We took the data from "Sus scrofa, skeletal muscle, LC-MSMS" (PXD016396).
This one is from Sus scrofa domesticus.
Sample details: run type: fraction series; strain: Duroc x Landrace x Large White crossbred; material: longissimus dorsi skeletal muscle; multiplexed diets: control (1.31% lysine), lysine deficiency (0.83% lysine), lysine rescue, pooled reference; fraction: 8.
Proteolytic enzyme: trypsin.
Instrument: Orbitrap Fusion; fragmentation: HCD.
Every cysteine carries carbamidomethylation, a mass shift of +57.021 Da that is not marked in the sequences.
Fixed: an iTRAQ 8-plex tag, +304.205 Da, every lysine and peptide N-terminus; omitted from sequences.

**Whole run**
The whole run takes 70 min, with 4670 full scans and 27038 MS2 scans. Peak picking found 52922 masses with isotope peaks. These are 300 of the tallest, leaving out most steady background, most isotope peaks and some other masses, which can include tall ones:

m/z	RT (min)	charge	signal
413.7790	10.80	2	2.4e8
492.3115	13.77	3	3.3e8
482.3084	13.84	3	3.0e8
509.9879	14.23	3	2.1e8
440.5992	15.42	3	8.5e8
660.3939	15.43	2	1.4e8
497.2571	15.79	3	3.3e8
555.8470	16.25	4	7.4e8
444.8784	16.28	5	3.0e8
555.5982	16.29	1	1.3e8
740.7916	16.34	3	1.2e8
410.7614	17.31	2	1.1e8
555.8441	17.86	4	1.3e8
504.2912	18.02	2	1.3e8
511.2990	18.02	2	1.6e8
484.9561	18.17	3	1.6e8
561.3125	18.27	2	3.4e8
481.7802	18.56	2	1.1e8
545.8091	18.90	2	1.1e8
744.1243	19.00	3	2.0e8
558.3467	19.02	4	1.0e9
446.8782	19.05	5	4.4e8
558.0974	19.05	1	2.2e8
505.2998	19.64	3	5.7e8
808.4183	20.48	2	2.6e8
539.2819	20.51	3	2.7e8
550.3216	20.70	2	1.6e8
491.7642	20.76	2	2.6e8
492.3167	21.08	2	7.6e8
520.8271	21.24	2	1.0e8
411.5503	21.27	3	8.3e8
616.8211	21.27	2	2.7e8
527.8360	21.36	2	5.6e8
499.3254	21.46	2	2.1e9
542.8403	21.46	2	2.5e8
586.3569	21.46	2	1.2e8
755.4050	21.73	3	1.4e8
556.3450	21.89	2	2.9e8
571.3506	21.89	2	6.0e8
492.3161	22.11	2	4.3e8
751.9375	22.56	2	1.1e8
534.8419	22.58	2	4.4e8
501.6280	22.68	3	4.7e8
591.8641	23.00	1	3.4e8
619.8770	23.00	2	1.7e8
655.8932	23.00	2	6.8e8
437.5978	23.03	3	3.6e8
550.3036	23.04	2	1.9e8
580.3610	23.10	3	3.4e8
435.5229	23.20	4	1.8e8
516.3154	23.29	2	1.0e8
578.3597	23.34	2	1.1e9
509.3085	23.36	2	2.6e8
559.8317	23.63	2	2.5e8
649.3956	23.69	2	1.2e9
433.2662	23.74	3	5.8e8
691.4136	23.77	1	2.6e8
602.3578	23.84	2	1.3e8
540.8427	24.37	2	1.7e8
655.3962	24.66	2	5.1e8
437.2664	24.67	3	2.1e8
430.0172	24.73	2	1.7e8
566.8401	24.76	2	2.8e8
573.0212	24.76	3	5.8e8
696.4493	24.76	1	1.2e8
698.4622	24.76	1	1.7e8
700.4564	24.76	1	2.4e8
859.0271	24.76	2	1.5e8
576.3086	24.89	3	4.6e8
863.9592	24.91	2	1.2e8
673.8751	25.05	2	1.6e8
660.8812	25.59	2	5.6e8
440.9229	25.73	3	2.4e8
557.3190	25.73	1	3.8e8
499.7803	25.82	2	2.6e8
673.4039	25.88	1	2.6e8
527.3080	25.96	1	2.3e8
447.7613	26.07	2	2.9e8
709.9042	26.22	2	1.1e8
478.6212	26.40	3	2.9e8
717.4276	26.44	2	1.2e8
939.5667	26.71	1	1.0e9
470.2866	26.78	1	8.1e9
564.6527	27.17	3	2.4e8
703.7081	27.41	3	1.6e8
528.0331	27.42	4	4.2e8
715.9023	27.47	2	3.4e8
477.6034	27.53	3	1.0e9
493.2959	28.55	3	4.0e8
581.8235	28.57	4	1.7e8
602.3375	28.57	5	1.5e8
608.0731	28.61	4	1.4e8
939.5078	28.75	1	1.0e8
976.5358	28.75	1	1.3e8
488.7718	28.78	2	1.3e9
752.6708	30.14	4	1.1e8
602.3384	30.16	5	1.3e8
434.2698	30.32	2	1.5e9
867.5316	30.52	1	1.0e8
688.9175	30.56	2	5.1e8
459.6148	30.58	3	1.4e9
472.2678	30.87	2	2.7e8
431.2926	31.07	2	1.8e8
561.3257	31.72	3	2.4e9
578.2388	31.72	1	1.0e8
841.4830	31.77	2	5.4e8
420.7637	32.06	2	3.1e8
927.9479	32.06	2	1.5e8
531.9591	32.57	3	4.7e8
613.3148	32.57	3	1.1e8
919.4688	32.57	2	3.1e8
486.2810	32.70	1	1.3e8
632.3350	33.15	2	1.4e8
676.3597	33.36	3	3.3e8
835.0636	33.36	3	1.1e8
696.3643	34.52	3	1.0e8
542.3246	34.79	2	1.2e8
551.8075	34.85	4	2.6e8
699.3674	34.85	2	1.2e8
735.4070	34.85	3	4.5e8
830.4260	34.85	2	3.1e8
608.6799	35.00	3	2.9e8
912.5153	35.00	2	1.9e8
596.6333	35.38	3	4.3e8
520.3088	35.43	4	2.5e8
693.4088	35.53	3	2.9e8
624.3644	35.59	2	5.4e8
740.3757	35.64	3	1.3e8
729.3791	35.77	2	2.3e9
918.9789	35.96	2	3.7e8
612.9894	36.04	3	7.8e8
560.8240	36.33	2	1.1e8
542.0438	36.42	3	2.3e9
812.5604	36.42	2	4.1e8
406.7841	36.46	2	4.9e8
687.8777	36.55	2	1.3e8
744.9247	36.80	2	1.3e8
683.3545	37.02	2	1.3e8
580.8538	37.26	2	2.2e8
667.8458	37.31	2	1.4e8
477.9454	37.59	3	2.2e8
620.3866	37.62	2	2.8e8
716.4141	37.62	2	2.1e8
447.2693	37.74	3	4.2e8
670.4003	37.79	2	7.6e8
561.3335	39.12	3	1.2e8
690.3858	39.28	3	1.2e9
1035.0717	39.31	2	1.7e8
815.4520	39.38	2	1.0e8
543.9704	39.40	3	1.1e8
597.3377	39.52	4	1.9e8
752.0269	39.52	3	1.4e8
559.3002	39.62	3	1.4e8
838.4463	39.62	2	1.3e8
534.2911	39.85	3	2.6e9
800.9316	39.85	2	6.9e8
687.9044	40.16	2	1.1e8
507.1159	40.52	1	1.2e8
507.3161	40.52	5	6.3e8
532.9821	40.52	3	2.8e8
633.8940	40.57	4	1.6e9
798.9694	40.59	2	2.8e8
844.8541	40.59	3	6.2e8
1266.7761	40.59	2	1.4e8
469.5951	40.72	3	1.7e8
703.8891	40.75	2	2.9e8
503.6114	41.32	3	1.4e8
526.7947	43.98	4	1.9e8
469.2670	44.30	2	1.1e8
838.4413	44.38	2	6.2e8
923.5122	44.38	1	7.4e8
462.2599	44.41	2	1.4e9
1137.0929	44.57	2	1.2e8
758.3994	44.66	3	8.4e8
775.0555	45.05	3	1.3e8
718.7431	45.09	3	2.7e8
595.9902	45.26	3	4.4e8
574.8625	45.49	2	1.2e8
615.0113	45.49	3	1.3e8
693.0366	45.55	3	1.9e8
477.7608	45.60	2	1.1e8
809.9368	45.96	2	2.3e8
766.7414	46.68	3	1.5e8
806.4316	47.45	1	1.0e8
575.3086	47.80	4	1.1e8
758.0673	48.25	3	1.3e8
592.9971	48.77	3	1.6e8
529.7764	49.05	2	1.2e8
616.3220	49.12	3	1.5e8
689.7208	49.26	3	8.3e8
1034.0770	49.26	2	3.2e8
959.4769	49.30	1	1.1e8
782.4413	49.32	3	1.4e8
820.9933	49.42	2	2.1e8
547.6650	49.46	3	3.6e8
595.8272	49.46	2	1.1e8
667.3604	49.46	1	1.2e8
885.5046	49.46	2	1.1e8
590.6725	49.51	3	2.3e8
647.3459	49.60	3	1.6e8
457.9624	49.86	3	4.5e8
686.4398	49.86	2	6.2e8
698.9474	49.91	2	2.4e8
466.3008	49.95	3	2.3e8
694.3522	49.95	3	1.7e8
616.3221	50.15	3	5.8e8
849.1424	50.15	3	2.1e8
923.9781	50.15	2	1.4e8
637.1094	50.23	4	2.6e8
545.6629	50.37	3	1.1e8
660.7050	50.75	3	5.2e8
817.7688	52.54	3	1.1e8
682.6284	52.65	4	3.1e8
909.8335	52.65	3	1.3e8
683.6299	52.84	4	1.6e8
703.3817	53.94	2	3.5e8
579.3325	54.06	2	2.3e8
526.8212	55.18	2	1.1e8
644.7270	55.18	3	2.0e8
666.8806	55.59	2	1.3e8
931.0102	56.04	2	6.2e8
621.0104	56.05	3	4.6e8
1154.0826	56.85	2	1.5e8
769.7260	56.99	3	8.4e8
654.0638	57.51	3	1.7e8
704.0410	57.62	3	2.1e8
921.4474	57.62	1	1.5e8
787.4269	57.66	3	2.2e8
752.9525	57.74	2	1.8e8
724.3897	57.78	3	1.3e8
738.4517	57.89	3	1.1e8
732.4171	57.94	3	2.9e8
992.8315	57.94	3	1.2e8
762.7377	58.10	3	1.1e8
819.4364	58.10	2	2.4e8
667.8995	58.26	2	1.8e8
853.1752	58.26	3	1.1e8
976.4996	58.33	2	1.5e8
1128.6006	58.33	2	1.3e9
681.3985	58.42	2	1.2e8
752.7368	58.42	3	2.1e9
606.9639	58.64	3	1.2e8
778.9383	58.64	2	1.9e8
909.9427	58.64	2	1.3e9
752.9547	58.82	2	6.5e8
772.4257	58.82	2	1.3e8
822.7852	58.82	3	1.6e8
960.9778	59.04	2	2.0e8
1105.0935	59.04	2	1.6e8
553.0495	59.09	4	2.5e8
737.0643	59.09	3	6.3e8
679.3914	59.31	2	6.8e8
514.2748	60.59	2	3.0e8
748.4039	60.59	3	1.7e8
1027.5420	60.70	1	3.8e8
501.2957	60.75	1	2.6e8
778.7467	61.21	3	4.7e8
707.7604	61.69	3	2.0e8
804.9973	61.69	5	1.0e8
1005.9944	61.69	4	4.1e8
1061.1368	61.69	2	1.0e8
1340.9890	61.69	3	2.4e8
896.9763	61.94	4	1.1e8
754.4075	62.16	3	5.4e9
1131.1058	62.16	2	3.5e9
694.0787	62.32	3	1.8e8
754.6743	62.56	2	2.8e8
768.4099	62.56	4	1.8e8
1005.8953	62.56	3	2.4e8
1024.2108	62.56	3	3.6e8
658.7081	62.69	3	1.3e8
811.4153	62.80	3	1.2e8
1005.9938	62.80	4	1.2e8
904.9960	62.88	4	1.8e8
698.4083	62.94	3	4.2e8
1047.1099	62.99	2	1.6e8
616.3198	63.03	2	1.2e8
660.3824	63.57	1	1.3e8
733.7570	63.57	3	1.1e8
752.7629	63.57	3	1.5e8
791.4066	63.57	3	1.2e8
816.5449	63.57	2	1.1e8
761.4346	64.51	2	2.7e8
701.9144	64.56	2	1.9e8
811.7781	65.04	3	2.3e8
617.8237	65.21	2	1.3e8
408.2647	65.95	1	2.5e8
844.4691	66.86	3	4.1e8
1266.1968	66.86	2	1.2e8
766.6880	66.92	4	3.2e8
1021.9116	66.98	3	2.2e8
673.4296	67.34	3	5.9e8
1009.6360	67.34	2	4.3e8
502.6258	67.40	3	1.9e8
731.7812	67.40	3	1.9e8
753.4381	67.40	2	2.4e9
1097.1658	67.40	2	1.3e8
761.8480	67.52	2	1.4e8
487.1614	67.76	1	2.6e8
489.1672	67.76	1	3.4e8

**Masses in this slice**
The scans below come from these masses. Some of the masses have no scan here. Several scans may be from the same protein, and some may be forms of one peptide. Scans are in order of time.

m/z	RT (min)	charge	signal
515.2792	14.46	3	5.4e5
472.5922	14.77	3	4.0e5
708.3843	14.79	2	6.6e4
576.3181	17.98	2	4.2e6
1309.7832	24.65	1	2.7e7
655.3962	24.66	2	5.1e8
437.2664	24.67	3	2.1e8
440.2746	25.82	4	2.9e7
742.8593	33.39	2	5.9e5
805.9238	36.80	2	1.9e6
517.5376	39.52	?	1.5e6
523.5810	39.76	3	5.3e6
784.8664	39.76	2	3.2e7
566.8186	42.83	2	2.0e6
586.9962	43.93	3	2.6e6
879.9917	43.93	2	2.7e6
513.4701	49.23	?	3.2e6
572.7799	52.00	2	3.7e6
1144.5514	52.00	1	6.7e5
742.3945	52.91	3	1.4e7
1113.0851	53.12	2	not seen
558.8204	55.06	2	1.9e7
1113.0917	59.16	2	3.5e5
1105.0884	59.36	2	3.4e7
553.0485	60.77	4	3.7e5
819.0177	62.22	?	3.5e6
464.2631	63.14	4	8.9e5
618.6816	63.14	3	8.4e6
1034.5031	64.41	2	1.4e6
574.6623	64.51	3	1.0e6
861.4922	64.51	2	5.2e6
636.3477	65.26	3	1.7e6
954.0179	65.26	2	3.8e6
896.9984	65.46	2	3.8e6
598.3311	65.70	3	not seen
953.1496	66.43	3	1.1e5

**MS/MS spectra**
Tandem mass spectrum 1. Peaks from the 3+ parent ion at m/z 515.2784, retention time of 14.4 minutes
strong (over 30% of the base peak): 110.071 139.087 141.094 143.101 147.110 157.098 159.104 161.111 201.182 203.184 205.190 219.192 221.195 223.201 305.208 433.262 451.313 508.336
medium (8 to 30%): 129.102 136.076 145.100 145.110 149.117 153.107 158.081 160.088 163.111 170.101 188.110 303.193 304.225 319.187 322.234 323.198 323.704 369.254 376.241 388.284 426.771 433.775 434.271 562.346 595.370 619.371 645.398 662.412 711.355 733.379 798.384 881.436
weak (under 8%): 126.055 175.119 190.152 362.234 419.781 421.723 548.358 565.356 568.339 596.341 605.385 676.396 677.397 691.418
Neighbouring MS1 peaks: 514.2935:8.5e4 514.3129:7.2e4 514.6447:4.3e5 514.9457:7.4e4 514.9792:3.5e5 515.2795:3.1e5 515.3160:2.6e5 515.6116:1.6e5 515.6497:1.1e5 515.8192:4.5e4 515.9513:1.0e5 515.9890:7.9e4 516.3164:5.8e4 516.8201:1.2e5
Matches:
#1 QYDSTHGK | near certain, 99%
Assigned peaks: immonium H (110.071) | y(2) (508.336) | tag ion (305.208) | y(1) (451.313) | b(1) (433.262) | y(3)(2+) (323.198) | b(3) (711.355) | immonium Y (136.076) | y(3) (645.398) | b(4) (798.384) | b(5)-H2O (881.436) | b(2) (596.341) | a(2) (568.339)

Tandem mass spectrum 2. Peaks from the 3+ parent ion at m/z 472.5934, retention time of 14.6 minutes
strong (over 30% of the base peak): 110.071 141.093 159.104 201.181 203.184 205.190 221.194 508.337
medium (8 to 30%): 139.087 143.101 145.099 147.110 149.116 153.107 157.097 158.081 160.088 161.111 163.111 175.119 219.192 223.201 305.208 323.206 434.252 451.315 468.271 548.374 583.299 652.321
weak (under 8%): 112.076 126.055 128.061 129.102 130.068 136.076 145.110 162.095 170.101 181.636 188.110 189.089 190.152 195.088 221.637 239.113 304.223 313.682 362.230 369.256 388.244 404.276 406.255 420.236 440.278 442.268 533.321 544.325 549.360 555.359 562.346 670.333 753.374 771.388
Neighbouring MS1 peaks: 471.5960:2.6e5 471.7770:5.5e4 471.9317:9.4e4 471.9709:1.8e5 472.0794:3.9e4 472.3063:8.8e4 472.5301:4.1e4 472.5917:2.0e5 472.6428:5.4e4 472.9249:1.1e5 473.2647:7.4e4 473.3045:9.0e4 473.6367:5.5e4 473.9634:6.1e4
Relative to scan 1, this peptide measures about 128.06 Da lighter. The peaks in common include that scan's y(1), y(2) and y(3)(2+). Shifted by that mass: that scan's b(3) to 583.299 (b(2) here), b(4) to 670.333 (b(3) here).
Matches:
#1 YDSTHGK | near certain, 99%
Assigned peaks: immonium H (110.071) | y(2) (508.337) | y(1) (451.315) | b(2) (583.299) | y(3)(2+) (323.206) | b(3)-H2O (652.321) | b(1) (468.271) | immonium Y (136.076) | b(3) (670.333) | a(1) (440.278) | b(4)-H2O (753.374) | b(4) (771.388)

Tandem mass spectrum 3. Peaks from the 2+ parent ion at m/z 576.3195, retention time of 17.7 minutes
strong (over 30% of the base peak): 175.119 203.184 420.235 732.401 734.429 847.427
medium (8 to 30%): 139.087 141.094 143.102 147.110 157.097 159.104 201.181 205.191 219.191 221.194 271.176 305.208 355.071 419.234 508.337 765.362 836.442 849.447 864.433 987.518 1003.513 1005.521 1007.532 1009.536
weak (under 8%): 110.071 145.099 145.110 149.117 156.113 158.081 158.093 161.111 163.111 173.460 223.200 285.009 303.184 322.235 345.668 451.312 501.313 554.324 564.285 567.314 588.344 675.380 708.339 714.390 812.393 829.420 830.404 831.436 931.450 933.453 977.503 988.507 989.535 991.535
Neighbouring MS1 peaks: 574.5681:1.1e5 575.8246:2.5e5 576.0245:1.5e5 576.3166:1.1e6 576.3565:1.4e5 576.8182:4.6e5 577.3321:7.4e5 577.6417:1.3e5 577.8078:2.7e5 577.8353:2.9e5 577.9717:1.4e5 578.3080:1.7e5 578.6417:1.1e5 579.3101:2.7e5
Matches:
#1 DGSSGGVIR | near certain, 99%
Assigned peaks: b(1) (420.235) | y(8) (732.401) | y(1) (175.119) | b(6) (765.362) | b(7) (864.433) | y(2)-NH3 (271.176) | a(7) (836.442) | y(6) (588.344) | p-H2O(2+) (567.314) | y(1)-NH3 (158.093) | y(5) (501.313) | y(7) (675.380) | b(5) (708.339) | b(3) (564.285) | y(8)-H2O (714.390) | b(8) (977.503)

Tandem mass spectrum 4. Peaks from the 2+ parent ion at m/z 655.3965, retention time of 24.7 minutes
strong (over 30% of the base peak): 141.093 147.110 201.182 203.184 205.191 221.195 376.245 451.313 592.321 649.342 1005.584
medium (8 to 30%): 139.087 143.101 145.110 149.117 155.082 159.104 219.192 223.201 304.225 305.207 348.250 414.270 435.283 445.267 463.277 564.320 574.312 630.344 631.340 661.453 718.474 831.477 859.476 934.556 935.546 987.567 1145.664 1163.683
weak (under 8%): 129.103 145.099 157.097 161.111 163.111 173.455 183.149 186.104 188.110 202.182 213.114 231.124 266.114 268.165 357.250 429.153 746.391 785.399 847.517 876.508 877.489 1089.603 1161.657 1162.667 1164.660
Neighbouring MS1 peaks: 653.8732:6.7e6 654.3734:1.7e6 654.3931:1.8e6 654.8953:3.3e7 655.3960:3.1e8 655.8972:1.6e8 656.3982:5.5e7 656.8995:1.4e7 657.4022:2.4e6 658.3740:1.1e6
Matches:
#1 ASEGPLK | near certain, 99%
Assigned peaks: b(1) (376.245) | y(1) (451.313) | b(4) (649.342) | b(3) (592.321) | y(4) (718.474) | b(2) (463.277) | y(6) (934.556) | b(2)-H2O (445.267) | y(3) (661.453) | b(6) (859.476) | a(6) (831.477) | a(3) (564.320) | a(1) (348.250) | a(2) (435.283) | b(4)-H2O (631.340) | b(3)-H2O (574.312) | y(5) (847.517) | b(5) (746.391) | internal GPL (268.165)

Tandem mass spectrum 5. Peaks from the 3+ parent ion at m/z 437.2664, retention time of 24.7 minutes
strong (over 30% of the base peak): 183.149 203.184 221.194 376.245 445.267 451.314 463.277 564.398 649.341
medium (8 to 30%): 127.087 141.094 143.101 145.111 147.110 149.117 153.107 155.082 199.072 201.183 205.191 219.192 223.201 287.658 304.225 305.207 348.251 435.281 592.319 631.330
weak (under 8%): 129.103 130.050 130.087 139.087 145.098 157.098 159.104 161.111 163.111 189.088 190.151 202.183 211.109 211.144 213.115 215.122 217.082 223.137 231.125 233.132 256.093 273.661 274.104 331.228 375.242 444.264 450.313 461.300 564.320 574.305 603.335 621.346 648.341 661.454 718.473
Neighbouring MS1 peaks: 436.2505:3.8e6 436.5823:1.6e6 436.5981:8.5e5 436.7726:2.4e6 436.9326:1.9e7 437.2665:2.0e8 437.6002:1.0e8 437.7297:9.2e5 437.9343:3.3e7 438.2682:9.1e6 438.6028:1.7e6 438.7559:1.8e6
Same neutral mass as scan 4, at another charge and at about the same time. Shared peaks include scan 4's b(1), b(2), b(3), b(4), y(1), y(3) and y(4).
Matches:
#1 ASEGPLK | near certain, 99%
Assigned peaks: y(1) (451.314) | b(1) (376.245) | b(4) (649.341) | b(2)-H2O (445.267) | y(2) (564.398) | b(2) (463.277) | internal PL-CO (183.149) | internal GP-CO (127.087) | internal GP (155.082) | b(3) (592.319) | b(4)-H2O (631.330) | a(2) (435.281) | internal SE-H2O (199.072) | a(1) (348.251) | internal SE (217.082) | y(3)(2+) (331.228) | a(3) (564.320) | b(3)-H2O (574.305) | y(3) (661.454) | internal PL (211.144) | a(4) (621.346) | y(4) (718.473)

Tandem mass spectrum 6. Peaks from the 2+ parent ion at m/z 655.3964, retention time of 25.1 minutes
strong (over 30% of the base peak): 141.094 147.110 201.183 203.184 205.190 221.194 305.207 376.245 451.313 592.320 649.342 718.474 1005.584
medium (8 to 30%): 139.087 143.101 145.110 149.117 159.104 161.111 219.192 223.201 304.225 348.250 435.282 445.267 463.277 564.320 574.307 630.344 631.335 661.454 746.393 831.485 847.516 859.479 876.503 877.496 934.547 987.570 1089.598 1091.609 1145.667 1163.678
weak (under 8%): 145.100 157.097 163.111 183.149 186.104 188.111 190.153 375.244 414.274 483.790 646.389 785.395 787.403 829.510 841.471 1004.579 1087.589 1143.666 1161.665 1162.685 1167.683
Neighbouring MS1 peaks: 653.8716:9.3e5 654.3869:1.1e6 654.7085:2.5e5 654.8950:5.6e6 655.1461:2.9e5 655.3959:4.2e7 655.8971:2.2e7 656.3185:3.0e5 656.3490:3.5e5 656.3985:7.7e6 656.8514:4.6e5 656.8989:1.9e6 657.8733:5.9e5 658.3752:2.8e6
Same precursor as scan 4 and at about the same time. Shared peaks include scan 4's b(4), b(5), b(6), y(1), y(3), y(4), y(5) and y(6).
Matches:
#1 ASEGPLK | near certain, 99%
Assigned peaks: b(1) (376.245) | y(1) (451.313) | b(4) (649.342) | b(3) (592.320) | y(4) (718.474) | y(6) (934.547) | b(2) (463.277) | b(6) (859.479) | y(3) (661.454) | b(2)-H2O (445.267) | a(6) (831.485) | a(3) (564.320) | b(3)-H2O (574.307) | b(4)-H2O (631.335) | a(1) (348.250) | a(2) (435.282) | b(5) (746.393) | y(5) (847.516) | y(5)-H2O (829.510) | p-H2O(2+) (646.389) | b(6)-H2O (841.471)

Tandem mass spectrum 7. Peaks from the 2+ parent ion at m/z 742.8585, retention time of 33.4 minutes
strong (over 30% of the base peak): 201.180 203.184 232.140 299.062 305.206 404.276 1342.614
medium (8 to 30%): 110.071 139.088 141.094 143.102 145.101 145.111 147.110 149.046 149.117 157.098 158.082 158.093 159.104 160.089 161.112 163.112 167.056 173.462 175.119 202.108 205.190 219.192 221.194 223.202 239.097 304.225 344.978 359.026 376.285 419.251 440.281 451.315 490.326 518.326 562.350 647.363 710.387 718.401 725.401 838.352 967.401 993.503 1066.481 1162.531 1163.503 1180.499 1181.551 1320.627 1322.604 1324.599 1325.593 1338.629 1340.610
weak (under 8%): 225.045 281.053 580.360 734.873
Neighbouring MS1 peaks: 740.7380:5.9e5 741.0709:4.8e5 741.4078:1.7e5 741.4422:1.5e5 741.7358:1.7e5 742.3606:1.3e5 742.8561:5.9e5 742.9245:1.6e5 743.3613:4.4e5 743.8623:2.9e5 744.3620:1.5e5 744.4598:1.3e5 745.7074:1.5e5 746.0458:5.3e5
Matches:
#1 NVEAMSGMEGR | near certain, 99%
Assigned peaks: y(2) (232.140) | y(1) (175.119) | b(1) (419.251) | y(8) (838.352) | b(4) (718.401) | b(3) (647.363) | y(10) (1066.481) | a(2) (490.326) | b(2) (518.326) | b(7) (993.503) | y(9) (967.401) | y(1)-NH3 (158.093)

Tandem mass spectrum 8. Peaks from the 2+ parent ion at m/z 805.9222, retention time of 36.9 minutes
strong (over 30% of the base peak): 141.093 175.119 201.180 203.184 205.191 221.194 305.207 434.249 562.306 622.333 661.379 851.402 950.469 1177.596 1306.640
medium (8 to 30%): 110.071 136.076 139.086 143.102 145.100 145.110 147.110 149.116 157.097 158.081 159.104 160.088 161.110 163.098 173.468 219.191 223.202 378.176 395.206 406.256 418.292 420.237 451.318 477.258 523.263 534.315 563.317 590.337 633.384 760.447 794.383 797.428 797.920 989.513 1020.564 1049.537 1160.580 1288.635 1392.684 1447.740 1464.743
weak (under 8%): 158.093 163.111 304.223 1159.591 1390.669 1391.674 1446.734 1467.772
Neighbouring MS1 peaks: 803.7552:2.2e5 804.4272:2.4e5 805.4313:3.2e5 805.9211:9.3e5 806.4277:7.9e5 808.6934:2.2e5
Matches:
#1 EQVVGGDVQGYR | near certain, 99%
Assigned peaks: y(5) (622.333) | b(1) (434.249) | y(8) (851.402) | b(2) (562.306) | y(9) (950.469) | y(11) (1177.596) | b(3) (661.379) | y(1) (175.119) | y(10) (1049.537) | b(7) (989.513) | y(11)-NH3 (1160.580) | a(3) (633.384) | internal VG (157.097) | p-NH3(2+) (797.428) | b(4) (760.447) | a(2) (534.315) | a(1) (406.256) | immonium Y (136.076) | y(3)-NH3 (378.176) | y(3) (395.206) | y(7) (794.383) | y(4) (523.263) | y(1)-NH3 (158.093) | y(11)-H2O (1159.591)

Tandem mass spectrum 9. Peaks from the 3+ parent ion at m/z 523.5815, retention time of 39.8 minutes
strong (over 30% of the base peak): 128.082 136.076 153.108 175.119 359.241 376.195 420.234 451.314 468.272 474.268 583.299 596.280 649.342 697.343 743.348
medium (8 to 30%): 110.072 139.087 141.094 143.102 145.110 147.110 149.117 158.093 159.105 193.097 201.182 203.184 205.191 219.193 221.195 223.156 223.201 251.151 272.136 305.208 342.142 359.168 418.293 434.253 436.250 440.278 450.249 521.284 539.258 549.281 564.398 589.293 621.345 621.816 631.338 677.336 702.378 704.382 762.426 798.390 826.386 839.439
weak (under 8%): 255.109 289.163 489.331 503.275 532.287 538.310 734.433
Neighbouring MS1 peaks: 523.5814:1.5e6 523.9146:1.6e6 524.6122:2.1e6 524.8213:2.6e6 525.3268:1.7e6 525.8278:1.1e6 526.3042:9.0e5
Matches:
#1 YDNEFGYSNR | near certain, 99%
Assigned peaks: y(5) (596.280) | immonium Y (136.076) | y(1) (175.119) | b(2) (583.299) | b(3) (697.343) | b(1) (468.272) | y(6) (743.348) | y(3) (376.195) | b(4) (826.386) | y(4) (539.258) | y(1)-NH3 (158.093) | a(1) (440.278) | a(4) (798.390) | y(2)-NH3 (272.136) | y(3)-NH3 (359.168) | y(2) (289.163)

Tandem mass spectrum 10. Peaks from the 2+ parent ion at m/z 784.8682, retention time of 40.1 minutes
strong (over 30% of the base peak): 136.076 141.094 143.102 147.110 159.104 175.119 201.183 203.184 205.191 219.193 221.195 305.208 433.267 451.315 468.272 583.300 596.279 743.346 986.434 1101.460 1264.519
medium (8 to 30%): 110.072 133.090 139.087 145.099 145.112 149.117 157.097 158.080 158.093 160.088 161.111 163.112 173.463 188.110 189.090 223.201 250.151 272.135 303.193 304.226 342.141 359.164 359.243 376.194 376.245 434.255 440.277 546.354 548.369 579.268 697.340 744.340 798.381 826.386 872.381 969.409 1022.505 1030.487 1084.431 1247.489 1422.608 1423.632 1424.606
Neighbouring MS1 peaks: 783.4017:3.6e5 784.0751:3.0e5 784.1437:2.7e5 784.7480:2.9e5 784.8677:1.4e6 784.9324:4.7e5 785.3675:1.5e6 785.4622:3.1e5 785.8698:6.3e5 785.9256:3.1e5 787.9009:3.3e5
Same neutral mass as scan 9, in a different charge state and at about the same time. Recurring here: scan 9's b(1), b(2), b(3), b(4), y(1), y(3), y(5) and y(6).
Matches:
#1 YDNEFGYSNR | near certain, 99%
Assigned peaks: y(8) (986.434) | y(1) (175.119) | y(6) (743.346) | immonium Y (136.076) | b(2) (583.300) | y(9) (1101.460) | b(1) (468.272) | y(5) (596.279) | b(4) (826.386) | y(8)-NH3 (969.409) | a(1) (440.277) | y(2)-NH3 (272.135) | b(3) (697.340) | y(3) (376.194) | y(1)-NH3 (158.093) | b(6) (1030.487) | y(3)-NH3 (359.164) | y(9)-NH3 (1084.431) | y(7) (872.381)

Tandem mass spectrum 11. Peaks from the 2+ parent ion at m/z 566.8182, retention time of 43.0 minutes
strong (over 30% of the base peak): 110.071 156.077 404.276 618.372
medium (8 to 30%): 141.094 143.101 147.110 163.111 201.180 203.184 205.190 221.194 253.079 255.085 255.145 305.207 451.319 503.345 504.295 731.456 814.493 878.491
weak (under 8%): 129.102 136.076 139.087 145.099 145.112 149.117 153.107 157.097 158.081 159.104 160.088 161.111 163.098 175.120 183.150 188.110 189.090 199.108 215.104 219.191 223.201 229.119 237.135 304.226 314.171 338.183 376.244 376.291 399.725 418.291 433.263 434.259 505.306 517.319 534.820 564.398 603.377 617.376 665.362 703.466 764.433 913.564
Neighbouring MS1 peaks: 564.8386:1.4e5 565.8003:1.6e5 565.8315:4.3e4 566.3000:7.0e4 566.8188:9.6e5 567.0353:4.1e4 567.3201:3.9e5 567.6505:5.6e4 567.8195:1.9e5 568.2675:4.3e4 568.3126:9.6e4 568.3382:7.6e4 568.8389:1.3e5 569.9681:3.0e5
Matches:
#1 VVDLM(+15.99)VH | near certain, 99%
Assigned peaks: y(1) (156.077) | b(3) (618.372) | immonium H (110.071) | b(1) (404.276) | b(4) (731.456) | b(5)-CH4SO (814.493) | y(2) (255.145) | b(2) (503.345) | b(5) (878.491) | p-CH4SO(2+) (534.820) | y(2)-H2O (237.135) | a(4) (703.466) | y(3)-CH4SO (338.183) | internal DL (229.119) | internal VD (215.104) | y(6)-CH4SO (665.362) | b(6)-CH4SO (913.564)

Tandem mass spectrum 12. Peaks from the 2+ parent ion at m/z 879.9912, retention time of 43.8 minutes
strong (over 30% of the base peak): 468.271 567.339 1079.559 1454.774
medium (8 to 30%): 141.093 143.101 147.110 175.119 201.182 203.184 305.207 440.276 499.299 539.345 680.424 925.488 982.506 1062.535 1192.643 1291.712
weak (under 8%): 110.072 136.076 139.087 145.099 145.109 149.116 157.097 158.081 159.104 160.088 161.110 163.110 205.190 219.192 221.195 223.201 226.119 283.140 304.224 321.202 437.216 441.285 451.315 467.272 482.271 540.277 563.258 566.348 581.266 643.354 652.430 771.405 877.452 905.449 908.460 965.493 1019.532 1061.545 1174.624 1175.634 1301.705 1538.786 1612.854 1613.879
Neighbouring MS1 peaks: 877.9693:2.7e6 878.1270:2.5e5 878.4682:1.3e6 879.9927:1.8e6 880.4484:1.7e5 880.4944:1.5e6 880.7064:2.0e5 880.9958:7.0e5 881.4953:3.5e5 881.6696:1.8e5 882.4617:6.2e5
Matches:
#1 YVLPGPGQGSPQVR | near certain, 99%
Assigned peaks: y(11) (1079.559) | b(1) (468.271) | b(2) (567.339) | y(12) (1192.643) | b(3) (680.424) | y(13) (1291.712) | a(1) (440.276) | a(2) (539.345) | y(11)-NH3 (1062.535) | y(1) (175.119) | y(10) (982.506) | y(4) (499.299) | y(9) (925.488) | y(6) (643.354) | y(4)-NH3 (482.271) | a(3) (652.430) | y(11)(2+) (540.277) | internal PQ (226.119) | immonium Y (136.076) | y(11)-H2O (1061.545) | internal PGPGQ (437.216) | y(12)-NH3 (1175.634) | y(9)-NH3 (908.460) | y(7) (771.405) | y(10)-NH3 (965.493) | internal PGQ (283.140) | y(12)-H2O (1174.624)

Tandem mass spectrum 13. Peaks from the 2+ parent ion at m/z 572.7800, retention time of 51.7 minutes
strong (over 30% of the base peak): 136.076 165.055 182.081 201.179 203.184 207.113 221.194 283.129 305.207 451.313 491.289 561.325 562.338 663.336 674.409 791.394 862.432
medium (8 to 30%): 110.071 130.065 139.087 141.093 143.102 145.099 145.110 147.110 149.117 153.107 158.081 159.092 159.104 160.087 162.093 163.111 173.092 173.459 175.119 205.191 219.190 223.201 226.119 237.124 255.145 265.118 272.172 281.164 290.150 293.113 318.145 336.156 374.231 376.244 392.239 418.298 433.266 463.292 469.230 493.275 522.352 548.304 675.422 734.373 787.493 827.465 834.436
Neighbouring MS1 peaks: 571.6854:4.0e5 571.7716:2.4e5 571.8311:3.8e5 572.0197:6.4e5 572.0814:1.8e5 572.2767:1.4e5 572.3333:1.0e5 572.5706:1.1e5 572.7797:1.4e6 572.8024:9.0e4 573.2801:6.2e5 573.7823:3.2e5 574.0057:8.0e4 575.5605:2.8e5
Matches:
#1 WGDAGATY | near certain, 99%
Assigned peaks: immonium Y (136.076) | y(1) (182.081) | b(5) (791.394) | b(3) (663.336) | y(2) (283.129) | b(1) (491.289) | b(6) (862.432) | immonium W (159.092) | b(4) (734.373) | a(6) (834.436) | y(2)-H2O (265.118) | a(1) (463.292) | y(3)-H2O (336.156)

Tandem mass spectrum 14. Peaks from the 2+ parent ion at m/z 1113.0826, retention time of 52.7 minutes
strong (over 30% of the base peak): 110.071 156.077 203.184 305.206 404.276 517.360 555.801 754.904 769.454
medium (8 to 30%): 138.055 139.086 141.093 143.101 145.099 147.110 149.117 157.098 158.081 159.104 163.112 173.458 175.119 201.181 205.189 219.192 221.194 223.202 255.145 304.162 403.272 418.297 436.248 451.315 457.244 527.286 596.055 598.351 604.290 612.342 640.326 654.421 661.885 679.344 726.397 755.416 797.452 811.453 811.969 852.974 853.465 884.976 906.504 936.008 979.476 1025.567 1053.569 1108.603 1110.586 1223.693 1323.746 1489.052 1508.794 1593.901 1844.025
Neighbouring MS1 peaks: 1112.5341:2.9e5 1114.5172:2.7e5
Matches:
#1 VIHDHFGIVEGLM(+15.99)TTVH | near certain, 99%
Assigned peaks: b(1) (404.276) | y(1) (156.077) | immonium H (110.071) | b(4) (769.454) | b(2) (517.360) | b(11)(2+) (754.904) | b(8)(2+) (612.342) | y(2) (255.145) | b(5) (906.504) | b(12)(2+) (811.453) | b(6) (1053.569) | b(10)(2+) (726.397) | b(7) (1110.586) | b(8) (1223.693) | b(9)(2+) (661.885) | b(3) (654.421) | y(4) (457.244) | b(11) (1508.794) | b(13)(2+) (884.976)

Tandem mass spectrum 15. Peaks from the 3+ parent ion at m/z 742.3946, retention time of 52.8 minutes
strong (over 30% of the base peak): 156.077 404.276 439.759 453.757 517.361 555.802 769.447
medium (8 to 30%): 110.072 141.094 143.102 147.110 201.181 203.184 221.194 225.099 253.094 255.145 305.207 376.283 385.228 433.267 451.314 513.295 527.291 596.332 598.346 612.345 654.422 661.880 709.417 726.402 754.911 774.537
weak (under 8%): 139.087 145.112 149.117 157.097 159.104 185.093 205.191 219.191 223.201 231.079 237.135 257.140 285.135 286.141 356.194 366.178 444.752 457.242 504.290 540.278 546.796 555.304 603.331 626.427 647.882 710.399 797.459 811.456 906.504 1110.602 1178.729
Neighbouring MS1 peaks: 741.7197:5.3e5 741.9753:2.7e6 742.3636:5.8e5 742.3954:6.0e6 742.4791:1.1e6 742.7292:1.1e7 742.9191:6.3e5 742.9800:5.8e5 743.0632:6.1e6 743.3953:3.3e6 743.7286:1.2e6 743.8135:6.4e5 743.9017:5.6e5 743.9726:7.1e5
Same neutral mass as scan 14, at another charge and at about the same time. The peaks in common include scan 14's b(8)(2+), b(9)(2+), b(10)(2+), b(11)(2+), b(12)(2+), y(1), y(2) and y(4).
Matches:
#1 VIHDHFGIVEGLM(+15.99)TTVH | near certain, 99%
Assigned peaks: y(1) (156.077) | b(1) (404.276) | b(7)(2+) (555.802) | b(4) (769.447) | b(5)(2+) (453.757) | b(2) (517.361) | b(11)(2+) (754.911) | b(8)(2+) (612.345) | y(2) (255.145) | b(4)(2+) (385.228) | internal HD (253.094) | b(3) (654.422) | immonium H (110.072) | b(6)(2+) (527.291) | b(9)(2+) (661.880) | b(10)(2+) (726.402) | internal HD-CO (225.099) | a(1) (376.283) | b(5) (906.504) | b(5)-H2O(2+) (444.752) | y(4) (457.242) | internal VEG (286.141) | b(7)-H2O(2+) (546.796) | y(3) (356.194) | internal HF-CO (257.140) | b(12)(2+) (811.456) | a(3) (626.427) | internal HF (285.135) | y(5)-CH4SO (540.278) | b(7) (1110.602) | internal IHD (366.178) | b(8)-H2O(2+) (603.331) | y(2)-H2O (237.135)

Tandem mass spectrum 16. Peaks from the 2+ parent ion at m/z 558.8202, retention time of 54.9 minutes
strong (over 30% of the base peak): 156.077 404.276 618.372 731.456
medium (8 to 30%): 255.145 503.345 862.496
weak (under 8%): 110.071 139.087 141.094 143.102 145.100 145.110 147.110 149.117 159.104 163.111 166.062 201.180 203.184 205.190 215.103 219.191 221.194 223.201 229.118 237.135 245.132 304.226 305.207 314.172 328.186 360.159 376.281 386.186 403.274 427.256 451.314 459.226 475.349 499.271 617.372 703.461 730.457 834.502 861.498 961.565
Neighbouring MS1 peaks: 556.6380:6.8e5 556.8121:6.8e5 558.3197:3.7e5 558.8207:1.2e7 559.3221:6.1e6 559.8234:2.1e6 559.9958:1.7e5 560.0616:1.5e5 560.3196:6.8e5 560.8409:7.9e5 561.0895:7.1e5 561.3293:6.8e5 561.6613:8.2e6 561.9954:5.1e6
Against scan 11, the neutral mass is about 16.00 Da lighter. Shared peaks include that scan's b(1), b(2), b(3), b(4), y(1) and y(2). Shifted by that mass: that scan's b(5) to 862.496.
Matches:
#1 VVDLMVH | near certain, 99%
Assigned peaks: y(1) (156.077) | b(3) (618.372) | b(4) (731.456) | b(1) (404.276) | y(2) (255.145) | b(5) (862.496) | b(2) (503.345) | a(1) (376.281) | a(4) (703.461) | y(2)-H2O (237.135) | a(5) (834.502) | internal VDL (328.186) | y(3) (386.186) | immonium H (110.071) | internal VD (215.103) | a(2) (475.349) | y(4) (499.271) | internal VDLM (459.226) | internal DLM (360.159) | b(6) (961.565) | internal DL (229.118) | internal LM (245.132)

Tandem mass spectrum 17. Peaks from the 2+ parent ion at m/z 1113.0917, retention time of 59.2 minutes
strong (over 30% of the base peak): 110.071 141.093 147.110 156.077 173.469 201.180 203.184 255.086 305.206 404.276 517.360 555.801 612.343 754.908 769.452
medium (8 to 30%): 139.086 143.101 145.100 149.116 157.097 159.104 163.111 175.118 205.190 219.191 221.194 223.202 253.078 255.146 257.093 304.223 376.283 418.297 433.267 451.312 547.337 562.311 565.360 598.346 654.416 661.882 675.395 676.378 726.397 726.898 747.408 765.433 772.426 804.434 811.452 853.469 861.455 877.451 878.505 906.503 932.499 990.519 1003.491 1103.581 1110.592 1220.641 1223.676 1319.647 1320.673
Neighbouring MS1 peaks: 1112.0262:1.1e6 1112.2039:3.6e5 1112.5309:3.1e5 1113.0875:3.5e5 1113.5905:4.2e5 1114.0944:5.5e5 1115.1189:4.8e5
The same neutral mass as scan 15, in a different charge state, but 6 min later. Shared peaks include that scan's b(7), b(8)(2+), b(9)(2+), b(10)(2+), b(11)(2+), b(12)(2+), y(1) and y(2).
Matches:
#1 VIHDHFGIVEGLM(+15.99)TTVH | near certain, 99%
Assigned peaks: y(1) (156.077) | b(1) (404.276) | immonium H (110.071) | b(11)(2+) (754.908) | b(4) (769.452) | b(2) (517.360) | b(8)(2+) (612.343) | b(5) (906.503) | y(2) (255.146) | b(9)(2+) (661.882) | b(8) (1223.676) | a(5) (878.505) | b(12)(2+) (811.452) | b(7) (1110.592) | a(1) (376.283) | y(12) (1319.647) | b(10)(2+) 13C (726.898) | b(10)(2+) (726.397) | b(3) (654.416)

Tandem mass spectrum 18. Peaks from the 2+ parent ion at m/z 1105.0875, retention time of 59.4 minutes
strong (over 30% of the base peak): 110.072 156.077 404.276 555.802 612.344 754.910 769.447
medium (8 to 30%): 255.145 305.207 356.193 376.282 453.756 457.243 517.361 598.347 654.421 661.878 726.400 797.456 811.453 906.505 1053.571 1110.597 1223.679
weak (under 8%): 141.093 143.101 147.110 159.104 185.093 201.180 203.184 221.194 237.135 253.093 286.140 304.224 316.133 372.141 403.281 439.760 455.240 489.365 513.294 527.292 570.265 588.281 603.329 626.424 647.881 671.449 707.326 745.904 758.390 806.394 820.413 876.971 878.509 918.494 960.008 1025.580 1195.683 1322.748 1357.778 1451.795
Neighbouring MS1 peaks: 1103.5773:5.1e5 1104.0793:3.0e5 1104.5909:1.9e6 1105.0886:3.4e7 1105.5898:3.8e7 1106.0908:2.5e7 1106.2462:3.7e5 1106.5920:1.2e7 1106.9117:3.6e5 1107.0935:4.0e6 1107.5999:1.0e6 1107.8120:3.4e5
Compared with scan 14, this peptide measures about 15.99 Da lighter. Shared peaks include that scan's b(8)(2+), b(9)(2+), b(10)(2+), b(11)(2+), b(12)(2+), y(1), y(2) and y(4). Shifted by that mass, divided by the ion's charge: scan 14's b(13)(2+) to 876.971.
Matches:
#1 VIHDHFGIVEGLMTTVH | near certain, 99%
Assigned peaks: y(1) (156.077) | b(1) (404.276) | b(11)(2+) (754.910) | b(8)(2+) (612.344) | b(4) (769.447) | immonium H (110.072) | b(2) (517.361) | y(2) (255.145) | b(9)(2+) (661.878) | b(12)(2+) (811.453) | b(10)(2+) (726.400) | b(5) (906.505) | b(3) (654.421) | a(1) (376.282) | b(8) (1223.679) | y(3) (356.193) | b(6) (1053.571) | y(4) (457.243) | b(7) (1110.597) | a(5) (878.509) | b(14)-H2O(2+) (918.494) | a(8) (1195.683) | a(3) (626.424) | y(2)-H2O (237.135) | b(9) (1322.748) | a(6) (1025.580) | y(5) (588.281) | b(13)(2+) (876.971) | a(2) (489.365) | y(7) (758.390) | internal HD (253.093) | b(11)-H2O(2+) (745.904) | b(8)-H2O(2+) (603.329) | internal VEG (286.140) | y(5)-H2O (570.265) | b(10) (1451.795) | internal HFGI (455.240)

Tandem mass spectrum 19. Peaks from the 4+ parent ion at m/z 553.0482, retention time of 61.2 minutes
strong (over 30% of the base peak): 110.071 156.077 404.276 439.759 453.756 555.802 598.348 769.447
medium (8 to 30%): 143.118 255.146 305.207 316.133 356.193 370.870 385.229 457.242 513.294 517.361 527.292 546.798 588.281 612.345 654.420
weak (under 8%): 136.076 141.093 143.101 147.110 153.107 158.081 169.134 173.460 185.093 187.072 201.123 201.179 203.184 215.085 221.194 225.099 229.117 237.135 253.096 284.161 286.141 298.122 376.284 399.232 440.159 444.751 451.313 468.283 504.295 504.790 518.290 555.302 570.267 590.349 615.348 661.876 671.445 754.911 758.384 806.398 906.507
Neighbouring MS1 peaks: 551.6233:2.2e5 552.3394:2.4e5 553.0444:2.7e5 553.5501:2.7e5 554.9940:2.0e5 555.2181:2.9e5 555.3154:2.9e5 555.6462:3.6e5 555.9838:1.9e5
The same neutral mass as scan 18, at another charge, but 2 min later. The peaks in common include scan 18's b(9)(2+), b(11)(2+), y(1), y(2), y(3), y(4), y(5) and y(7).
Matches:
#1 VIHDHFGIVEGLMTTVH | near certain, 99%
Assigned peaks: b(7)(2+) (555.802) | y(1) (156.077) | immonium H (110.071) | b(5)(2+) (453.756) | b(1) (404.276) | b(4) (769.447) | y(4) (457.242) | b(2) (517.361) | y(2) (255.146) | b(6)(2+) (527.292) | b(8)(2+) (612.345) | y(5) (588.281) | y(3) (356.193) | b(3) (654.420) | b(7)-H2O(2+) (546.798) | b(4)(2+) (385.229) | b(7)(3+) (370.870) | b(5)-H2O(2+) (444.751) | b(5) (906.507) | internal VEG (286.141) | a(1) (376.284) | y(7) (758.384) | internal EG (187.072) | y(5)-H2O (570.267) | b(9)(2+) (661.876) | b(11)(2+) (754.911) | b(6)-H2O(2+) (518.290) | internal TV (201.123) | y(2)-H2O (237.135) | internal VE (229.117)

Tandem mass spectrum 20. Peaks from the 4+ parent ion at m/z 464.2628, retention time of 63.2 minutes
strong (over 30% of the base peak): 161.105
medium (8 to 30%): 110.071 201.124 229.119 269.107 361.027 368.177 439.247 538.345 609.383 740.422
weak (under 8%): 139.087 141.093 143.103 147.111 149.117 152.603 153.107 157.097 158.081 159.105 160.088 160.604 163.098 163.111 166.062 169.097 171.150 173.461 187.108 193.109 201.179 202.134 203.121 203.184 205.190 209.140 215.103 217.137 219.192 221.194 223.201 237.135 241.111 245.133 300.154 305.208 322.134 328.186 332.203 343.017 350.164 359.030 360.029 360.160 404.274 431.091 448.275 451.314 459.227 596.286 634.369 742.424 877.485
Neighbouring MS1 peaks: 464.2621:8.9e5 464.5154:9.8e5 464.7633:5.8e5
Matches:
#1 VVDLM(+15.99)VHMASK | near certain, 99%
Assigned peaks: immonium H (110.071) | y(3) (609.383) | y(4) (740.422) | y(2) (538.345) | y(5)(2+) (439.247) | y(1) (451.314) | y(5) (877.485) | internal VDL (328.186) | b(1) (404.274)

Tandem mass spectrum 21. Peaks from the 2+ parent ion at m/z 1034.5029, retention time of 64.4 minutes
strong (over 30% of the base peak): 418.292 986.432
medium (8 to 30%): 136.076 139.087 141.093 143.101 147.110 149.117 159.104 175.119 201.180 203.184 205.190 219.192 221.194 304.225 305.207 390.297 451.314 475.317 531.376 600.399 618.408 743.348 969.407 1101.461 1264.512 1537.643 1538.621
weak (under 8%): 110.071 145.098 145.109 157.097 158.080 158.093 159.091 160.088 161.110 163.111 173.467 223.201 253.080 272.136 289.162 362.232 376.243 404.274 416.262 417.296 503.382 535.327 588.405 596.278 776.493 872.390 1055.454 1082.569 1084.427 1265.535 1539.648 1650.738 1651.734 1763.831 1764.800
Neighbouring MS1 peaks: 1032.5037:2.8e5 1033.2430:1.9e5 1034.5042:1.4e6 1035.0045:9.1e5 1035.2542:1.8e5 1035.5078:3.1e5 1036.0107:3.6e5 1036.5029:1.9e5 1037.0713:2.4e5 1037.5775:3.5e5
Relative to scan 9, this peptide measures about 499.27 Da heavier. The peaks in common include scan 9's y(1), y(2), y(5) and y(6). Moved by the same mass: that scan's b(2) to 1082.569 (b(6) here).
Matches:
#1 LISWYDNEFGYSNR | near certain, 99%
Assigned peaks: b(1) (418.292) | y(8) (986.432) | b(2) (531.376) | y(9) (1101.461) | y(1) (175.119) | y(6) (743.348) | a(1) (390.297) | b(3) (618.408) | b(3)-H2O (600.399) | y(10) (1264.512) | y(12) (1537.643) | immonium Y (136.076) | y(8)-NH3 (969.407) | y(13) 13C (1651.734) | y(13) (1650.738) | y(9)-NH3 (1084.427) | y(5) (596.278) | a(2) (503.382) | b(6) (1082.569) | immonium W (159.091) | y(2) (289.162) | y(2)-NH3 (272.136) | y(7) (872.390) | y(1)-NH3 (158.093)

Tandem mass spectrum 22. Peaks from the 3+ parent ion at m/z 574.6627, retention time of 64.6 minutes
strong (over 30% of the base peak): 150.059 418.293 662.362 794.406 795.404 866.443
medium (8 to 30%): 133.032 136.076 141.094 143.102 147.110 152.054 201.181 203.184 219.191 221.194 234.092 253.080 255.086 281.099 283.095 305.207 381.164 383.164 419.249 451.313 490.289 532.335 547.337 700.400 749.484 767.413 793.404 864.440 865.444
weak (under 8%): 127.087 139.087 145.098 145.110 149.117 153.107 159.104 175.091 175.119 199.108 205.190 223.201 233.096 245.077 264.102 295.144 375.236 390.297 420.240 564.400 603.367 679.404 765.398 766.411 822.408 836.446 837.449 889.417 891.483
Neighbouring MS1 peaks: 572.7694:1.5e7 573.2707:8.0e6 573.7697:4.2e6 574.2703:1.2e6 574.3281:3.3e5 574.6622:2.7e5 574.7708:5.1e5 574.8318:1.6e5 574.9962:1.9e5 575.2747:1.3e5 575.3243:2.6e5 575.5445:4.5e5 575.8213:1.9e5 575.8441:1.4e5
Matches:
#1 NLFETLPLDSIR | very likely, 90%
Assigned peaks: y(6) (700.400) | b(1) (419.249) | b(2) (532.335) | y(1) (175.119) | y(3) (375.236) | b(3) (679.404) | b(5)-H2O (891.483)

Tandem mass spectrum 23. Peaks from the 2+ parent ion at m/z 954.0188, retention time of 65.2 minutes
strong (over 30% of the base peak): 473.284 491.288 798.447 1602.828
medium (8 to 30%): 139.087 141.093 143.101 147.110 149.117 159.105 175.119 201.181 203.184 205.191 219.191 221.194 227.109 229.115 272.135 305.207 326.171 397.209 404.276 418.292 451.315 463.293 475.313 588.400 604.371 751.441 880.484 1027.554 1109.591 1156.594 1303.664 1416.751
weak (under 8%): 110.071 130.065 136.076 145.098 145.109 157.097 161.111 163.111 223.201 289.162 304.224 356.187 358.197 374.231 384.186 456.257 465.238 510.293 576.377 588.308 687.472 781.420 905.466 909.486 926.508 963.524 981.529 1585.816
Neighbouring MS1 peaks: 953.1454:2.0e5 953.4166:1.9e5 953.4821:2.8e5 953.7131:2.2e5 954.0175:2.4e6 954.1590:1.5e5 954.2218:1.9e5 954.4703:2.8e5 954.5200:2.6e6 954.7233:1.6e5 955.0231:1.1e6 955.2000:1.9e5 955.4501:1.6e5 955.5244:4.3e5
Matches:
#1 WLFETQPLDAINR | near certain, 99%
Assigned peaks: y(4) (473.284) | b(1) (491.288) | y(7) (798.447) | y(12) (1416.751) | y(11) (1303.664) | y(9) (1027.554) | a(1) (463.293) | b(2) (604.371) | y(1) (175.119) | y(10) (1156.594) | internal PLDA (397.209) | internal PLD (326.171) | b(4) (880.484) | y(2)-NH3 (272.135) | b(3) (751.441) | b(6) (1109.591) | y(7)-NH3 (781.420) | a(2) (576.377) | y(8)-NH3 (909.486) | y(8) (926.508) | y(2) (289.162) | y(5) (588.308) | b(5)-H2O (963.524) | internal PLDAI (510.293) | b(5) (981.529) | y(4)-NH3 (456.257)

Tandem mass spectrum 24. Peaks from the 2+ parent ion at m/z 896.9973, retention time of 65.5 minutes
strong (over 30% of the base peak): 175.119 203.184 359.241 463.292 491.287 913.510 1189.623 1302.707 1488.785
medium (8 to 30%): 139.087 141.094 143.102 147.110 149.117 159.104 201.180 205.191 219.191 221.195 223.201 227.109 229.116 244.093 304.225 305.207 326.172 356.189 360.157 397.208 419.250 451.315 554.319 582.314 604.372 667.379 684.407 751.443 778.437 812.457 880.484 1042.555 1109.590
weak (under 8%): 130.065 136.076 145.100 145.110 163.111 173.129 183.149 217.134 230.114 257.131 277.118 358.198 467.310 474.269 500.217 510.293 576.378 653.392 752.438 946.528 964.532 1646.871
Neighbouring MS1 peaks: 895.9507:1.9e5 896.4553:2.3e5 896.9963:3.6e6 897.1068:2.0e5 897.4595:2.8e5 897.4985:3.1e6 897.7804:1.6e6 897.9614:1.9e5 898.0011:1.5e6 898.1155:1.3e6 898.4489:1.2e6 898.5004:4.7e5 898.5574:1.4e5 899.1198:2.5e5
Matches:
#1 WIFETQPLDAIR | near certain, 99%
Assigned peaks: y(3) (359.241) | b(1) (491.287) | b(10)-NH3 (1488.785) | y(11) (1302.707) | y(10) (1189.623) | y(1) (175.119) | a(1) (463.292) | y(8) (913.510) | y(6) (684.407) | b(2) (604.372) | y(9) (1042.555) | internal PLD (326.172) | internal PLDA (397.208) | y(6)-NH3 (667.379) | b(3) (751.443) | b(4) (880.484) | y(7) (812.457) | b(6) (1109.590) | y(4) (474.269) | a(2) (576.378) | internal PLDAI (510.293) | internal FE (277.118) | internal TQ (230.114)

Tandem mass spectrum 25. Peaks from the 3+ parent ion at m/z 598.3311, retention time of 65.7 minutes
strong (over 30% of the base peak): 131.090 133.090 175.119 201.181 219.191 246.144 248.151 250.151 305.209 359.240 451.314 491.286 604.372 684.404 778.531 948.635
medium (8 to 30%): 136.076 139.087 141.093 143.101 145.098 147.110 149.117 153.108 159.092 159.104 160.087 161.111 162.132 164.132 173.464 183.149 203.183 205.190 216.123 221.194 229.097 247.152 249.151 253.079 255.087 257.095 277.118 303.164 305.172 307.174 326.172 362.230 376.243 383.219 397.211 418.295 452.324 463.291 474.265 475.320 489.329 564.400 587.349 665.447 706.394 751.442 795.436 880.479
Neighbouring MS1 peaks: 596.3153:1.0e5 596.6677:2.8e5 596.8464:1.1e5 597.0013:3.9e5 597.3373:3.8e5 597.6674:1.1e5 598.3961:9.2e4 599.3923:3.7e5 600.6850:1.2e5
The same neutral mass as scan 24, in a different charge state and at about the same time. Recurring here: scan 24's b(1), b(2), b(3), b(4), y(1), y(3), y(4) and y(6).
Matches:
#1 WIFETQPLDAIR | near certain, 99%
Assigned peaks: y(6) (684.404) | b(1) (491.286) | b(2) (604.372) | tag ion (305.209) | y(3) (359.240) | y(1) (175.119) | immonium W (159.092) | a(1) (463.291) | b(3) (751.442) | internal PLD (326.172) | y(4) (474.265) | y(5) (587.349) | b(4) (880.479) | y(10)(3+) (397.211) | y(7)-NH3 (795.436)

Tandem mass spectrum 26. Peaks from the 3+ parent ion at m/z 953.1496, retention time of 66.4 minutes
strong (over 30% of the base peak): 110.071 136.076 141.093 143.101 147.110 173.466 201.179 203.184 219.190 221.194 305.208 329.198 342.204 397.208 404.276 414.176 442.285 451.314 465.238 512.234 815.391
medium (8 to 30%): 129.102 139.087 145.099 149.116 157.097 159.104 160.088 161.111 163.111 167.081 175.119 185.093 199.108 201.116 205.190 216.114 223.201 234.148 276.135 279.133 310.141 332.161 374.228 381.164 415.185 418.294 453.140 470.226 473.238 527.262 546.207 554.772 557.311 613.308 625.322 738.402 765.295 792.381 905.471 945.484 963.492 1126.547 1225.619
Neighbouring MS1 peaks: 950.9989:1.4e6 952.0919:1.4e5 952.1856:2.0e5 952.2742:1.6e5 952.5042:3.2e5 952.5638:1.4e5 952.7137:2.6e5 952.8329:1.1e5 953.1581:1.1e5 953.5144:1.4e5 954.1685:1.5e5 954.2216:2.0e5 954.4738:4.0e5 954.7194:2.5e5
Matches:
#1 WGDAGATYVVESTGVFTTMEK | toss-up, 60%
Assigned peaks: y(1) (451.314) | immonium Y (136.076) | b(8) (1126.547) | b(7)-H2O (945.484) | b(7) (963.492) | b(9) (1225.619)

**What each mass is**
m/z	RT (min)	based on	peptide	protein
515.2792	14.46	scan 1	QYDSTHGK	GAPDH
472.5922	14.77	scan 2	YDSTHGK	GAPDH
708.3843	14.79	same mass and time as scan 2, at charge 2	YDSTHGK	GAPDH
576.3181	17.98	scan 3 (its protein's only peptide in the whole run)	DGSSGGVIR	PSMB6 (rests on one peptide)
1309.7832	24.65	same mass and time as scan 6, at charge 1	ASEGPLK	GAPDH
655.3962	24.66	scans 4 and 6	ASEGPLK	GAPDH
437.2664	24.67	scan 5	ASEGPLK	GAPDH
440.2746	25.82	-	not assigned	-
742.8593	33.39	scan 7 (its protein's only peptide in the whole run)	NVEAMSGMEGR	TNNI1 (rests on one peptide)
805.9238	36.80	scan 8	EQVVGGDVQGYR	XIRP1
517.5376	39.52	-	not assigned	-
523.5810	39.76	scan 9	YDNEFGYSNR	GAPDH
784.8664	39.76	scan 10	YDNEFGYSNR	GAPDH
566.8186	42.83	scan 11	VVDLM(+15.99)VH	GAPDH
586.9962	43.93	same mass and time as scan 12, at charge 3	YVLPGPGQGSPQVR	XIRP1
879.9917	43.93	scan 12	YVLPGPGQGSPQVR	XIRP1
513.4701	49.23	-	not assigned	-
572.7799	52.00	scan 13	WGDAGATY	GAPDH
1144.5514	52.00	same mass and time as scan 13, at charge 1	WGDAGATY	GAPDH
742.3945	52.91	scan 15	VIHDHFGIVEGLM(+15.99)TTVH	GAPDH
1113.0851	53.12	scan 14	VIHDHFGIVEGLM(+15.99)TTVH	GAPDH
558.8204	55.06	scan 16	VVDLMVH	GAPDH
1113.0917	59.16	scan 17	VIHDHFGIVEGLM(+15.99)TTVH	GAPDH
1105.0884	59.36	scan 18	VIHDHFGIVEGLMTTVH	GAPDH
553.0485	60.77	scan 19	VIHDHFGIVEGLMTTVH	GAPDH
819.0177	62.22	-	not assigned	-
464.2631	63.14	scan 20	VVDLM(+15.99)VHMASK	GAPDH
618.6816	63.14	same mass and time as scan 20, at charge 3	VVDLM(+15.99)VHMASK	GAPDH
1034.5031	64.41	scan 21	LISWYDNEFGYSNR	GAPDH
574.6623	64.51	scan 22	NLFETLPLDSIR	XIRP1
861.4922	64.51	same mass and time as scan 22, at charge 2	NLFETLPLDSIR	XIRP1
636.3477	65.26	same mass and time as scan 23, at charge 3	WLFETQPLDAINR	XIRP1
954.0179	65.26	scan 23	WLFETQPLDAINR	XIRP1
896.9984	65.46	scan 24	WIFETQPLDAIR	XIRP1
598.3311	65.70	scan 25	WIFETQPLDAIR	XIRP1
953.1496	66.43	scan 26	WGDAGATYVVESTGVFTTMEK (uncertain)	GAPDH, if the peptide is right

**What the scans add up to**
- Scans 1, 2, 4, 5, 6, 9, 10, 11, 13, 14, 15, 16, 17, 18, 19, 20 and 21: 9 peptides of Glyceraldehyde-3-phosphate dehydrogenase (GAPDH, P00355). These scans cover residues 46-53, 85-92, 161-177, 263-269 and 308-332 of its 333 residues. Scan 26 may belong here too.
- Scans 8, 12, 22, 23, 24 and 25: 5 peptides of Xin actin binding repeat containing 1 (XIRP1, A0A8D1QIB7). These scans cover residues 293-305, 331-342, 469-480, 528-539 and 831-844 of its 1861 residues.